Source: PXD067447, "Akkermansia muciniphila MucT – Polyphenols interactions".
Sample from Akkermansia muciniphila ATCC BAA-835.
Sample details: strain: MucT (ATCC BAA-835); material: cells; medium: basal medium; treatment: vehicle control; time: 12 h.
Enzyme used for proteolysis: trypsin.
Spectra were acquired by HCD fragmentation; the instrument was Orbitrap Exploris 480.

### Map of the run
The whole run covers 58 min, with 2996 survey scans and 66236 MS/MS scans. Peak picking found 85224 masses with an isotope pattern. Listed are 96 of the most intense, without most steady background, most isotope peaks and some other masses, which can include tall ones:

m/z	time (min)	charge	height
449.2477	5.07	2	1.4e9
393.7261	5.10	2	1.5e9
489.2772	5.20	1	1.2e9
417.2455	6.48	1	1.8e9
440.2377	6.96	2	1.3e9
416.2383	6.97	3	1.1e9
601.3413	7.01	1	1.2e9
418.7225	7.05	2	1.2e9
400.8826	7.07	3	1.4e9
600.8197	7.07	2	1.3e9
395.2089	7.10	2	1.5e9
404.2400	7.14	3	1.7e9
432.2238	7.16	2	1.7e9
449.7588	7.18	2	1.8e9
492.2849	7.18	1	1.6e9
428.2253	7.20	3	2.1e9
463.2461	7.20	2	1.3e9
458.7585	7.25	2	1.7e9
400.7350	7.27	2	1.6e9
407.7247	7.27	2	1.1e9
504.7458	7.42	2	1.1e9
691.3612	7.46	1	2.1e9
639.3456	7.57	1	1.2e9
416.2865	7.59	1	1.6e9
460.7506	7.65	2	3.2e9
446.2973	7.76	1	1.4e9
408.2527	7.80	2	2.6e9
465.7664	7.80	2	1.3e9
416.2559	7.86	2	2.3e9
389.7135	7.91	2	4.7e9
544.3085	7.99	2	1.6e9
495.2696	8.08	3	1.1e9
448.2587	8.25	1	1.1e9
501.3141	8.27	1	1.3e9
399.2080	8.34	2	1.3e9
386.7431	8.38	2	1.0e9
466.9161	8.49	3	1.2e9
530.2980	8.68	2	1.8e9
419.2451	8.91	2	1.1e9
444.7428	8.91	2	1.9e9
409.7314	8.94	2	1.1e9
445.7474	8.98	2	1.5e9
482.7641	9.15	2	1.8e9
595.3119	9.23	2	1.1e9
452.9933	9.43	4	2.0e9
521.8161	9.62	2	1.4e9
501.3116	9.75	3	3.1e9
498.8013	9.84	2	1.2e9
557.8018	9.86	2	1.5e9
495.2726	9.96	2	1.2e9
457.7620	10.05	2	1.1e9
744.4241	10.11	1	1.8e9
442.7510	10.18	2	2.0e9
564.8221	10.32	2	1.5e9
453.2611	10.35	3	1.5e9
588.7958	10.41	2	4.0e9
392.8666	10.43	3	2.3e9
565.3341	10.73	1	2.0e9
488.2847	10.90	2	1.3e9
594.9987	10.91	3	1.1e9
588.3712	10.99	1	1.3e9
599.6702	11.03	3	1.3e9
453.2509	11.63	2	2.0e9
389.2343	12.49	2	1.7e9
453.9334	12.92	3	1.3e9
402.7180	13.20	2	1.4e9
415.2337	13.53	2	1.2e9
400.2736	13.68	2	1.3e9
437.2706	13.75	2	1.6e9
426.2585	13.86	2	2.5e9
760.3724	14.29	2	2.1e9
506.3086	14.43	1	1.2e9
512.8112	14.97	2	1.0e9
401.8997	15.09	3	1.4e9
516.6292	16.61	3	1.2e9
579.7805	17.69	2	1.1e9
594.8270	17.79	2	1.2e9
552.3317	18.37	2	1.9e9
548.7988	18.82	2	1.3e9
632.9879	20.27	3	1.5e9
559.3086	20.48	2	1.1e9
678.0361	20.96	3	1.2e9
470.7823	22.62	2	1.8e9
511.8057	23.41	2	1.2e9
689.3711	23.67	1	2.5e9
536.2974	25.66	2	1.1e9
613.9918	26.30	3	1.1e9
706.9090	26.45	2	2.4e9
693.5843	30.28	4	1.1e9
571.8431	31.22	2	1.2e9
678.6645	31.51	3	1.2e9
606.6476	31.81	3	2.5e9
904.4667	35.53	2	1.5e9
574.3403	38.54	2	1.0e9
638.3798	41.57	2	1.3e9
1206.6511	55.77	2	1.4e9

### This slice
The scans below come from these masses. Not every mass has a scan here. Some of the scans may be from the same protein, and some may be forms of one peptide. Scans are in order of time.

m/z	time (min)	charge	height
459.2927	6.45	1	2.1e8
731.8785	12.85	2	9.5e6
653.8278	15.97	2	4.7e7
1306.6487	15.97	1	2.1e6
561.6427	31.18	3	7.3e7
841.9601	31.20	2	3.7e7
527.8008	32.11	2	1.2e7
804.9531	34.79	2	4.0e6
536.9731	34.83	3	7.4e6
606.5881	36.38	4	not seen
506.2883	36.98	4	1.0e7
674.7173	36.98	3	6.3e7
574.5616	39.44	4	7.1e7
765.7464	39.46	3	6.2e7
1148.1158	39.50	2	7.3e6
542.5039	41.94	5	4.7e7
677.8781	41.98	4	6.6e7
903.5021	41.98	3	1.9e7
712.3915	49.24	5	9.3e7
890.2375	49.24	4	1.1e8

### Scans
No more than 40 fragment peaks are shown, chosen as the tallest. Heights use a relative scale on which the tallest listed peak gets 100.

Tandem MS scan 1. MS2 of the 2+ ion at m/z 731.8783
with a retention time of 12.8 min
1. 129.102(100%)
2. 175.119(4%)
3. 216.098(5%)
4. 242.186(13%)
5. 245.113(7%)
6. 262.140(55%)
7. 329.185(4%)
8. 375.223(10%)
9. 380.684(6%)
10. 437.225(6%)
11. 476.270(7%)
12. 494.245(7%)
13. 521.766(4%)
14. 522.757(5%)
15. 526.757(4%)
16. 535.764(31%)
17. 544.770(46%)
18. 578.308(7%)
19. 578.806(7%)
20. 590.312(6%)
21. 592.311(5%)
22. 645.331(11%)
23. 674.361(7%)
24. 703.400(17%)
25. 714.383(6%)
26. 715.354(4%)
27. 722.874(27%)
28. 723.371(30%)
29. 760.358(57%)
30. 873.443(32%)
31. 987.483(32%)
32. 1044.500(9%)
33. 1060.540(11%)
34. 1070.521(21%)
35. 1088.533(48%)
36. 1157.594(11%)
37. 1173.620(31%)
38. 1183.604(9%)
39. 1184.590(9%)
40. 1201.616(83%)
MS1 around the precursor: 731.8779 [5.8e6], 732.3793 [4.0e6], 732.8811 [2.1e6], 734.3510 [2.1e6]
Leading candidate: RTASTQDLNTLKD
ID confidence: confident, 99%
Also possible: none
Peak identities: 1201.616 -> b11, 760.358 -> b7, 262.140 -> y2, 1088.533 -> b10, 544.770 -> b10++, 987.483 -> b9, 873.443 -> b8, 1173.620 -> a11, 535.764 -> b10-H2O++, 723.371 -> p-NH3++, 722.874 -> p-H2O++, 1070.521 -> b10-H2O, 703.400 -> y6, 242.186 -> int LK, 1060.540 -> a10, 645.331 -> b6, 375.223 -> y3, 1183.604 -> b11-H2O, 1184.590 -> b11-NH3, 476.270 -> y4, 494.245 -> b9++, 245.113 -> y2-NH3, 437.225 -> b8++, 590.312 -> y5, 380.684 -> b7++, 592.311 -> b11-H2O++, 216.098 -> int NT, 329.185 -> int LNT

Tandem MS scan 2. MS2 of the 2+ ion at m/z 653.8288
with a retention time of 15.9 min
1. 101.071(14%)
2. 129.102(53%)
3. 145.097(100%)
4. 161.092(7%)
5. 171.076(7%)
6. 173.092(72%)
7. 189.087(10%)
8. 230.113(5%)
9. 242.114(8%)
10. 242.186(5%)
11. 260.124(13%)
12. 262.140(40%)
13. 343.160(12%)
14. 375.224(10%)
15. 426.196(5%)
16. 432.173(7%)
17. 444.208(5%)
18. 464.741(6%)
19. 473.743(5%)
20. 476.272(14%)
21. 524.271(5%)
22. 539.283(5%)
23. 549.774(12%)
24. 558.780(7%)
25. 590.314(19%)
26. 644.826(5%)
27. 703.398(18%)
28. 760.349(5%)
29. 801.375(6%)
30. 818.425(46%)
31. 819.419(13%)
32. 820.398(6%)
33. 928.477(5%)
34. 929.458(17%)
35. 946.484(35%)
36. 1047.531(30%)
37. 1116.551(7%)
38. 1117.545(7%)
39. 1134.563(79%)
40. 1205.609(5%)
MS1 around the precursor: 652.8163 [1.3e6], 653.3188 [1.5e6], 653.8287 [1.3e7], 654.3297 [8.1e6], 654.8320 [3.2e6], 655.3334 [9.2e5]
Relative to scan 1, this peptide measures about 156.10 Da lighter. Recurring here: scan 1's y2, y3, y4, y5 and y6.
Leading candidate: TASTQDLNTLKD
ID confidence: confident, 99%
Also possible: none
Peak identities: 145.097 -> a2, 1134.563 -> y10, 173.092 -> b2, 818.425 -> y7, 262.140 -> y2, 946.484 -> y8, 1047.531 -> y9, 590.314 -> y5, 703.398 -> y6, 929.458 -> y8-NH3, 101.071 -> imm Q, 476.272 -> y4, 260.124 -> b3, 343.160 -> b4-H2O, 189.087 -> int ST, 375.224 -> y3, 242.114 -> b3-H2O, 171.076 -> int ST-H2O, 558.780 -> y10-H2O++, 161.092 -> int ST-CO, 432.173 -> int STQD, 1117.545 -> y10-NH3, 1116.551 -> y10-H2O, 464.741 -> y8-H2O++, 444.208 -> int DLNT, 644.826 -> p-H2O++, 242.186 -> int LK, 928.477 -> y8-H2O, 524.271 -> y9++, 473.743 -> y8++, 1205.609 -> y11, 230.113 -> int TQ

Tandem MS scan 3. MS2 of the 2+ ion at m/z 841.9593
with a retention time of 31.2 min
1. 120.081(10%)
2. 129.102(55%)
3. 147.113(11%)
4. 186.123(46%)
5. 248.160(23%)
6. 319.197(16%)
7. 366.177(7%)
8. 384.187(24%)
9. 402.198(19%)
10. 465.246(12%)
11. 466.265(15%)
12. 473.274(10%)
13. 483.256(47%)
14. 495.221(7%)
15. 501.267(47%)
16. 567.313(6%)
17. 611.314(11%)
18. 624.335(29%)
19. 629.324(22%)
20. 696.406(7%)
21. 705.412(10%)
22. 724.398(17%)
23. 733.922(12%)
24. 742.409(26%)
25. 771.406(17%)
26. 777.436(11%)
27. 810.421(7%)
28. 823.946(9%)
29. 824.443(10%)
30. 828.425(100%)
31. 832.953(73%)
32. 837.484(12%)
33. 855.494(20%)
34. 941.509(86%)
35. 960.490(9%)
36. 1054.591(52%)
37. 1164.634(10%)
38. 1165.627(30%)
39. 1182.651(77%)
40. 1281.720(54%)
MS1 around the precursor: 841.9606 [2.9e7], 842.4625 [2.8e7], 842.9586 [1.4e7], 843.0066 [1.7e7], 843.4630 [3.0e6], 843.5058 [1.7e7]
Leading candidate: ESGKVQIIGFGTFATK
ID confidence: confident, 99%
Also possible: none
Peak identities: 828.425 -> y8, 941.509 -> y9, 1182.651 -> y11, 832.953 -> p-H2O++, 129.102 -> y1-H2O, 1281.720 -> y12, 1054.591 -> y10, 483.256 -> b5-H2O, 501.267 -> b5, 186.123 -> int GK, 1165.627 -> y11-NH3, 624.335 -> y6, 742.409 -> b7, 384.187 -> b4-H2O, 248.160 -> y2, 629.324 -> b6, 855.494 -> b8, 402.198 -> b4, 771.406 -> y7, 724.398 -> b7-H2O, 319.197 -> y3, 466.265 -> y4, 837.484 -> b8-H2O, 733.922 -> y14++, 611.314 -> b6-H2O, 147.113 -> y1, 777.436 -> y15++, 1164.634 -> y11-H2O, 473.274 -> a5, 705.412 -> y13++, 120.081 -> imm F, 696.406 -> y13-H2O++, 810.421 -> y8-H2O, 567.313 -> y5

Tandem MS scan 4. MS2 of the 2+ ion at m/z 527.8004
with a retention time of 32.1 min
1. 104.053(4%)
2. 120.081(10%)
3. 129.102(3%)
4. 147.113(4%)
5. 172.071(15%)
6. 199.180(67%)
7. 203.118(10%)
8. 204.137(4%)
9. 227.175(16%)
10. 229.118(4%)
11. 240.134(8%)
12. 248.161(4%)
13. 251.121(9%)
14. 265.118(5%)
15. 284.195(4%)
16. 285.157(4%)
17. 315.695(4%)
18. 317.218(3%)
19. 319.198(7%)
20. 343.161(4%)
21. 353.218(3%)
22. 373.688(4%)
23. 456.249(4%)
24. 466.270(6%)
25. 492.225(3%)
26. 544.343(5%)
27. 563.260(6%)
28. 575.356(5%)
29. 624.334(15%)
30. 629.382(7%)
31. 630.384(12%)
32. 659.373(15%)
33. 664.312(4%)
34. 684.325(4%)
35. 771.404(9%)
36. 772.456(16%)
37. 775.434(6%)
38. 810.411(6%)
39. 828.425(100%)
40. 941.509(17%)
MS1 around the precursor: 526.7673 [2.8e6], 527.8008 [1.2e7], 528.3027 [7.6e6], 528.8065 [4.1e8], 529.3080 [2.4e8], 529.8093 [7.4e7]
Against scan 3, the neutral mass is about 628.32 Da lighter. Shared peaks include that scan's y1, y2, y3, y4, y6, y7, y8 and y9. Moved by the same mass: scan 3's b8 to 227.175 (b2 here).
Leading candidate: IIGFGTFATK
ID confidence: confident, 99%
Also possible: none
Peak identities: 828.425 -> y8, 199.180 -> a2, 941.509 -> y9, 227.175 -> b2, 624.334 -> y6, 120.081 -> imm F, 771.404 -> y7, 319.198 -> y3, 810.411 -> y8-H2O, 466.270 -> y4, 284.195 -> b3, 248.161 -> y2, 147.113 -> y1, 129.102 -> y1-H2O

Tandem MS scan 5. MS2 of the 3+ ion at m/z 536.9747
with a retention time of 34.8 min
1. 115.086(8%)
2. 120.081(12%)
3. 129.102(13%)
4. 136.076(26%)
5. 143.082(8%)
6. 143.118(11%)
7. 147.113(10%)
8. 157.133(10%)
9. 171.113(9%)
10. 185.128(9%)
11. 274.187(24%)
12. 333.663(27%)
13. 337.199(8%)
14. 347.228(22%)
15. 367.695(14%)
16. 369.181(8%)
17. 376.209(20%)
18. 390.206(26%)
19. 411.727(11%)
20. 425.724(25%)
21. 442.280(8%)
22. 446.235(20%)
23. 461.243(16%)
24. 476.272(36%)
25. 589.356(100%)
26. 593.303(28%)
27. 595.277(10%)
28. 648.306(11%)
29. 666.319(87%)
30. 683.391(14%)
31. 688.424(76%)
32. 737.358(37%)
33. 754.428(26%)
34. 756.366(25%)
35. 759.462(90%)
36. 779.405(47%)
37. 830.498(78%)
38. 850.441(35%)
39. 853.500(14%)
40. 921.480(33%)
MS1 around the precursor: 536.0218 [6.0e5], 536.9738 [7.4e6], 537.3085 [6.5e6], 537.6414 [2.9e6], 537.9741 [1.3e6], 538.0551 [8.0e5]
Leading candidate: KHAEEALAAVLESIK
ID confidence: fairly confident, 90%
Also possible: none
Peak identities: 589.356 -> y5, 759.462 -> y7, 666.319 -> b6, 830.498 -> y8, 688.424 -> y6, 779.405 -> b7, 476.272 -> y4, 850.441 -> b8, 921.480 -> b9, 333.663 -> b6++, 390.206 -> b7++, 425.724 -> b8++, 347.228 -> y3, 461.243 -> b9++, 129.102 -> y1-H2O, 648.306 -> b6-H2O, 143.118 -> int AV-CO, 147.113 -> y1, 157.133 -> int AL-CO, 185.128 -> int AL, 171.113 -> int AV, 115.086 -> int AA-CO, 337.199 -> b3, 143.082 -> int AA

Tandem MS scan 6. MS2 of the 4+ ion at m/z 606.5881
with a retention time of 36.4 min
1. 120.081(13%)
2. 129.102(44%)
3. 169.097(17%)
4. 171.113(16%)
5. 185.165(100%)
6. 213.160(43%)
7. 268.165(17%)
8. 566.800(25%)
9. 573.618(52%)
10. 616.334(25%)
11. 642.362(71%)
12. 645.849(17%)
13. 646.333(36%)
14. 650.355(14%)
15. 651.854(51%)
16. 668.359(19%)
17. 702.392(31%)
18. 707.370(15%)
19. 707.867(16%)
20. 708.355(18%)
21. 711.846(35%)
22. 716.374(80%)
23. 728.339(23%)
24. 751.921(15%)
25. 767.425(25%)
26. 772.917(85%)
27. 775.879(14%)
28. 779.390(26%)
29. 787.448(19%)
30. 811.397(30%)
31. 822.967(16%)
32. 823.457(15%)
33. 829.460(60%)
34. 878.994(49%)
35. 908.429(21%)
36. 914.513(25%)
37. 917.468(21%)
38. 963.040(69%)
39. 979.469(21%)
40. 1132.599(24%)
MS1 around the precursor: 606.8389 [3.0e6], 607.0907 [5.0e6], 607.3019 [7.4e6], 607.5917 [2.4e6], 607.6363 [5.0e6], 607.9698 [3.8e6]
Leading candidate: KHAEEALAAVLESIKEGVKESGK
ID confidence: tentative, 60%
Also possible: none
Peak identities: 129.102 -> y1-H2O, 702.392 -> y13++, 779.390 -> b7, 787.448 -> y15++, 645.849 -> y12++, 822.967 -> y16++, 751.921 -> y14++
Likely interfering peptide: TPAQMGAALAEAMKNKGM (3+), giving 708.355 -> y6, 728.339 -> b8, 908.429 -> y8, 979.469 -> y9

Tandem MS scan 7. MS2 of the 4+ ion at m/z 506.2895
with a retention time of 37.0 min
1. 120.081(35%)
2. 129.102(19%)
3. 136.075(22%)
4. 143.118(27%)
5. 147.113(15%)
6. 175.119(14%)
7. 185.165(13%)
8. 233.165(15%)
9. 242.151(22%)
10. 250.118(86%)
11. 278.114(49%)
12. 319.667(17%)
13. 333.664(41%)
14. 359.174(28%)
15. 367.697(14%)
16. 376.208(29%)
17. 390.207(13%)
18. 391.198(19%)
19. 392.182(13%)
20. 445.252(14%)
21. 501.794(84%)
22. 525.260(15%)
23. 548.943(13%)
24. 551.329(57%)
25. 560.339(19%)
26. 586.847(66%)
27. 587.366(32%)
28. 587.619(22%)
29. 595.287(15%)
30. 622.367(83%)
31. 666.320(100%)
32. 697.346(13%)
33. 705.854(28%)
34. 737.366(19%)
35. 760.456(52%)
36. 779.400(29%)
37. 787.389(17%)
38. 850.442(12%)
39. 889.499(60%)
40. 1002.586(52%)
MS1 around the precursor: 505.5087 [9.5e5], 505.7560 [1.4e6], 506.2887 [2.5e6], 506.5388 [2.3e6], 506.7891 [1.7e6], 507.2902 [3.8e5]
Against scan 5, this peptide measures about 413.23 Da heavier. Recurring here: that scan's b6, b6++, b7, b7++, b8 and y1. Moved by the same mass: scan 5's y3 to 760.456 (y7 here), y4 to 889.499 (y8 here), y5 to 1002.586 (y9 here).
Leading candidate: KHAEEALAAVLESIKEGVK
ID confidence: fairly confident, 90%
Also possible: none
Peak identities: 666.320 -> b6, 501.794 -> y9++, 622.367 -> y12++, 586.847 -> y11++, 889.499 -> y8, 551.329 -> y10++, 1002.586 -> y9, 760.456 -> y7, 333.664 -> b6++, 779.400 -> b7, 242.151 -> int AAV, 129.102 -> y1-H2O, 560.339 -> y5, 147.113 -> y1, 595.287 -> b5, 445.252 -> y8++, 390.207 -> b7++, 850.442 -> b8

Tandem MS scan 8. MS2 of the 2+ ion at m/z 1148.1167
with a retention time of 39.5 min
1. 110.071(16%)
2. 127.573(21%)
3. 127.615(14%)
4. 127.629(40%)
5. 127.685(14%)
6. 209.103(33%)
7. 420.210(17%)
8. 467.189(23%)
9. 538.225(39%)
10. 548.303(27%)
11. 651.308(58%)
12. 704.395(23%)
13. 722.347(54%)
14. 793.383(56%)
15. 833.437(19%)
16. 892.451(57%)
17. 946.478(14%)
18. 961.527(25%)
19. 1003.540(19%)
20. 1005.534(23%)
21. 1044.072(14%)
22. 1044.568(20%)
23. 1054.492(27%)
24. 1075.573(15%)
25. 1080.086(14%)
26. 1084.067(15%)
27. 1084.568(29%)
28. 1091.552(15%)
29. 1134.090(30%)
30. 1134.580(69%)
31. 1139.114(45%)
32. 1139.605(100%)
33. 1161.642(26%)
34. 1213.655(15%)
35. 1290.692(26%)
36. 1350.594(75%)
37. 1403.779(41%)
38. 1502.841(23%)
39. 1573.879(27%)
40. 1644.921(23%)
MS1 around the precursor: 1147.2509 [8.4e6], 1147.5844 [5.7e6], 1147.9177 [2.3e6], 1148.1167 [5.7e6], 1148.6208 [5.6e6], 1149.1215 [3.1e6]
Leading candidate: HAEEALAAVLESIKEGVKESGK
ID confidence: confident, 99%
Also possible: none
Peak identities: 1139.605 -> p-NH3++, 1134.580 -> b11, 651.308 -> b6, 892.451 -> b9, 793.383 -> b8, 722.347 -> b7, 1139.114 -> p-H2O++, 1403.779 -> y13, 538.225 -> b5, 209.103 -> b2, 548.303 -> y5, 1573.879 -> y15, 1290.692 -> y12, 1161.642 -> y11, 961.527 -> y9, 1644.921 -> y16, 704.395 -> y7, 1502.841 -> y14, 467.189 -> b4, 1005.534 -> b10, 1044.568 -> y20++ M+1, 833.437 -> y8, 420.210 -> y4, 110.071 -> imm H, 1044.072 -> y20++

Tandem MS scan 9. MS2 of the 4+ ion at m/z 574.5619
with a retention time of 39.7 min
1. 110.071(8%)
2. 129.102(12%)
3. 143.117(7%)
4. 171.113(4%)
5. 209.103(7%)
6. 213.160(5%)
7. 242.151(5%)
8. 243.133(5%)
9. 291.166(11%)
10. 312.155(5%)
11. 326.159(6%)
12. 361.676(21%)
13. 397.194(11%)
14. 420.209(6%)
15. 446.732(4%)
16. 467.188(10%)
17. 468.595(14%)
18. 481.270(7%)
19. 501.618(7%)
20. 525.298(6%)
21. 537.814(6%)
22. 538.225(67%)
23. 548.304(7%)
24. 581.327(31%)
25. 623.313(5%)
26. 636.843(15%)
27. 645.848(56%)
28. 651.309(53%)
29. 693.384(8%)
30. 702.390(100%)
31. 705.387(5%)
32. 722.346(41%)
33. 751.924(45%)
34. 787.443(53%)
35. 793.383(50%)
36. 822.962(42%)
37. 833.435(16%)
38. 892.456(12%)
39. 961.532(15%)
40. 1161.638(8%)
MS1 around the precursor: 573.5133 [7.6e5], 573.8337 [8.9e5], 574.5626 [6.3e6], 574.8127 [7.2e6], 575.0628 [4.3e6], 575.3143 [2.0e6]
The same neutral mass as scan 8, in a different charge state and at about the same time. The peaks in common include scan 8's b7, b8, b9, y4, y5, y8, y9 and y11.
Leading candidate: HAEEALAAVLESIKEGVKESGK
ID confidence: confident, 99%
Also possible: none
Peak identities: 702.390 -> y13++, 538.225 -> b5, 645.848 -> y12++, 651.309 -> b6, 787.443 -> y15++, 793.383 -> b8, 751.924 -> y14++, 822.962 -> y16++, 722.346 -> b7, 581.327 -> y11++, 361.676 -> b7++, 833.435 -> y8, 961.532 -> y9, 636.843 -> y12-H2O++, 468.595 -> y13+++, 892.456 -> b9, 129.102 -> y1-H2O, 397.194 -> b8++, 291.166 -> y3, 467.188 -> b4, 1161.638 -> y11, 110.071 -> imm H, 693.384 -> y13-H2O++, 548.304 -> y5, 481.270 -> y9++, 209.103 -> b2, 501.618 -> y14+++, 143.117 -> int AV-CO, 537.814 -> y10++, 525.298 -> y15+++, 326.159 -> b6++, 420.209 -> y4, 242.151 -> int AAV, 243.133 -> int LE, 623.313 -> a6, 213.160 -> int VL, 446.732 -> b9++, 171.113 -> int AV

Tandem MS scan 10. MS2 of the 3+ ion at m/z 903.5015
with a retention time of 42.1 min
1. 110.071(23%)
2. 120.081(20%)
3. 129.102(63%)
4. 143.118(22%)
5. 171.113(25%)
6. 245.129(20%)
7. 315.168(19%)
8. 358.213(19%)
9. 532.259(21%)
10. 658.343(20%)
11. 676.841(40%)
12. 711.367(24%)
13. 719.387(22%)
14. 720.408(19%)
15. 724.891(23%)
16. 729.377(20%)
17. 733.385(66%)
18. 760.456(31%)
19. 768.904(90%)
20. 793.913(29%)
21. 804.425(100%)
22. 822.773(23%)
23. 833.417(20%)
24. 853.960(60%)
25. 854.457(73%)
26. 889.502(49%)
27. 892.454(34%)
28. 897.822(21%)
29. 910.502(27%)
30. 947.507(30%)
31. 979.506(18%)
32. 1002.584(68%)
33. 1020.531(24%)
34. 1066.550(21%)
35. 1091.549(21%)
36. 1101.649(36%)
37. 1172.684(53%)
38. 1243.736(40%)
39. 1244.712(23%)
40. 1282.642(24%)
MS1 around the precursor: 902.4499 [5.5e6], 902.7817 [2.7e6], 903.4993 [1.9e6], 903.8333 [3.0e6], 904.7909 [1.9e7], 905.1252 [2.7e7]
Against scan 7, this peptide measures about 686.35 Da heavier. The peaks in common include scan 7's y7, y8 and y9. Shifted by that mass, divided by the ion's charge: that scan's b6++ to 676.841 (b13++ here), b7++ to 733.385 (b14++ here).
Leading candidate: LGADTTKKHAEEALAAVLESIKEGVK
ID confidence: fairly confident, 90%
Also possible: none
Peak identities: 804.425 -> b16++, 768.904 -> b15++, 854.457 -> b17++ M+1, 1002.584 -> y9, 733.385 -> b14++, 129.102 -> y1-H2O, 853.960 -> b17++, 1172.684 -> y11, 889.502 -> y8, 676.841 -> b13++, 1243.736 -> y12, 1101.649 -> y10, 760.456 -> y7, 947.507 -> y18++, 910.502 -> b18++, 171.113 -> b2, 110.071 -> imm H, 143.118 -> a2, 1066.550 -> b21-NH3++, 897.822 -> p-NH3+++, 315.168 -> int KEG

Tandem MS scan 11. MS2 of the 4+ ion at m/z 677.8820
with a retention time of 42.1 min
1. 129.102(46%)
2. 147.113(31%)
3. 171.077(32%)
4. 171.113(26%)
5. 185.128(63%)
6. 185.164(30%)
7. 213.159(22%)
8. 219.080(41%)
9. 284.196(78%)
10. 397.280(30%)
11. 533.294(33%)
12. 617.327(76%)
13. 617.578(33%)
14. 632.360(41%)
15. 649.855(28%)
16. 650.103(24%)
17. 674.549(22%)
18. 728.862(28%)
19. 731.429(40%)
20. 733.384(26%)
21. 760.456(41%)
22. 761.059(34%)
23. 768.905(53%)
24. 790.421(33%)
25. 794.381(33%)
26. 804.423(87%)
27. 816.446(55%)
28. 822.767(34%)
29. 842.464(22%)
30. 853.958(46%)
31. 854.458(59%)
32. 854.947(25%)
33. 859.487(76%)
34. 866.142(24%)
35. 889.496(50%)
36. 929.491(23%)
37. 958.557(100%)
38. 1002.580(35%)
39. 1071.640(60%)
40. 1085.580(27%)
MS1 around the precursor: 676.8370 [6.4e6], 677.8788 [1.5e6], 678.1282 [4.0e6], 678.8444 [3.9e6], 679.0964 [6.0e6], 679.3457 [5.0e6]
The same neutral mass as scan 10, at another charge and at about the same time. The peaks in common include scan 10's b2, b14++, b15++, b16++, b17++, y7, y8 and y9.
Leading candidate: LGADTTKKHAEEALAAVLESIKEGVK
ID confidence: fairly confident, 90%
Also possible: none
Peak identities: 804.423 -> b16++, 854.458 -> b17++ M+1, 768.905 -> b15++, 889.496 -> y8, 129.102 -> y1-H2O, 853.958 -> b17++, 760.456 -> y7, 1002.580 -> y9, 147.113 -> y1, 171.113 -> b2, 733.384 -> b14++
Likely interfering peptide: LAVIVQVVGSLEK (2+), giving 185.128 -> b2, 284.196 -> b3, 397.280 -> b4, 533.294 -> y5, 632.360 -> y6, 731.429 -> y7, 859.487 -> y8, 958.557 -> y9, 1071.640 -> y10

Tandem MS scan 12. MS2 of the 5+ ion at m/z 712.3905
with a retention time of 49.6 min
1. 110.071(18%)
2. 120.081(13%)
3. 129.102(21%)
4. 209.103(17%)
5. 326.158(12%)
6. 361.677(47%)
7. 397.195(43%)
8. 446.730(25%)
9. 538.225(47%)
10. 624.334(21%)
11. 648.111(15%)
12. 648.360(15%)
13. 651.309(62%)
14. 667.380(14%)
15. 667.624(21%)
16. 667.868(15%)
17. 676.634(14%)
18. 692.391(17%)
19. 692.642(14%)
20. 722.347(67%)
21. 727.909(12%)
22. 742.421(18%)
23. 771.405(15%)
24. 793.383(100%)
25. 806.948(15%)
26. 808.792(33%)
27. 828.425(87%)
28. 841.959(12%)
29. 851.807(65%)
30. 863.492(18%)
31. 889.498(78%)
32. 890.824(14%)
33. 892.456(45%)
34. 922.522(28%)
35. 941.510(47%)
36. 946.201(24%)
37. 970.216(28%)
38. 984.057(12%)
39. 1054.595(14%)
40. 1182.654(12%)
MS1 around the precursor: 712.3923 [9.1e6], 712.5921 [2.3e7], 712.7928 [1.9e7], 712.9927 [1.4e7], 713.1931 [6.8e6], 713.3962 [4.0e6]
Against scan 8, the neutral mass is about 1262.70 Da heavier. Recurring here: that scan's b2, b5, b6, b7, b8 and b9.
Leading candidate: HAEEALAAVLESIKEGVKESGKVQIIGFGTFATK
ID confidence: fairly confident, 90%
Also possible: none
Peak identities: 793.383 -> b8, 828.425 -> y8, 889.498 -> y25+++, 722.347 -> b7, 851.807 -> y24+++, 651.309 -> b6, 361.677 -> b7++, 941.510 -> y9, 538.225 -> b5, 892.456 -> b9, 397.195 -> b8++, 808.792 -> y23+++, 922.522 -> y26+++, 446.730 -> b9++, 946.201 -> y27+++, 129.102 -> y1-H2O, 624.334 -> y6, 110.071 -> imm H, 209.103 -> b2, 771.405 -> y7, 1054.595 -> y10, 120.081 -> imm F, 841.959 -> y16++, 1182.654 -> y11, 984.057 -> y19++, 326.158 -> b6++

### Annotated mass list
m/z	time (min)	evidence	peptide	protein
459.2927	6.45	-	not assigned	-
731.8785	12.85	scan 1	RTASTQDLNTLKD	nuoK
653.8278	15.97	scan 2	TASTQDLNTLKD	nuoK
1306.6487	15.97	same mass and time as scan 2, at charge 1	TASTQDLNTLKD	nuoK
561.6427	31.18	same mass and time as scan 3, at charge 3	ESGKVQIIGFGTFATK	Histone family protein DNA-binding protein (B2UNJ4)
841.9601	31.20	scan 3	ESGKVQIIGFGTFATK	Histone family protein DNA-binding protein (B2UNJ4)
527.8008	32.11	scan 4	IIGFGTFATK	Histone family protein DNA-binding protein (B2UNJ4)
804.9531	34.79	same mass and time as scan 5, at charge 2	KHAEEALAAVLESIK	Histone family protein DNA-binding protein (B2UNJ4)
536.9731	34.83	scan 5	KHAEEALAAVLESIK	Histone family protein DNA-binding protein (B2UNJ4)
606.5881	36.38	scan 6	KHAEEALAAVLESIKEGVKESGK (uncertain)	Histone family protein DNA-binding protein (B2UNJ4), if the peptide is right
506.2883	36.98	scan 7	KHAEEALAAVLESIKEGVK	Histone family protein DNA-binding protein (B2UNJ4)
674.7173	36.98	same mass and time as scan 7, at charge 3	KHAEEALAAVLESIKEGVK	Histone family protein DNA-binding protein (B2UNJ4)
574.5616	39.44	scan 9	HAEEALAAVLESIKEGVKESGK	Histone family protein DNA-binding protein (B2UNJ4)
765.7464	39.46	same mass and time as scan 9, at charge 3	HAEEALAAVLESIKEGVKESGK	Histone family protein DNA-binding protein (B2UNJ4)
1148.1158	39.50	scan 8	HAEEALAAVLESIKEGVKESGK	Histone family protein DNA-binding protein (B2UNJ4)
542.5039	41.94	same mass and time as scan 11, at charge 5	LGADTTKKHAEEALAAVLESIKEGVK	Histone family protein DNA-binding protein (B2UNJ4)
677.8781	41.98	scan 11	LGADTTKKHAEEALAAVLESIKEGVK	Histone family protein DNA-binding protein (B2UNJ4)
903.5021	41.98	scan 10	LGADTTKKHAEEALAAVLESIKEGVK	Histone family protein DNA-binding protein (B2UNJ4)
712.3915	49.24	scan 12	HAEEALAAVLESIKEGVKESGKVQIIGFGTFATK	Histone family protein DNA-binding protein (B2UNJ4)
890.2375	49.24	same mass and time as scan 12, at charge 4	HAEEALAAVLESIKEGVKESGKVQIIGFGTFATK	Histone family protein DNA-binding protein (B2UNJ4)

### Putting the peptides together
- Scans 1 and 2: 2 peptides of NADH-quinone oxidoreductase subunit K (nuoK, B2ULY3). These scans cover residues 93-105 of its 105 residues.
- Scans 3, 4, 5, 7, 8, 9, 10, 11 and 12: 7 peptides of Histone family protein DNA-binding protein (Amuc_1896, B2UNJ4). These scans cover residues 14-55 of its 89 residues. Scan 6 may belong here too.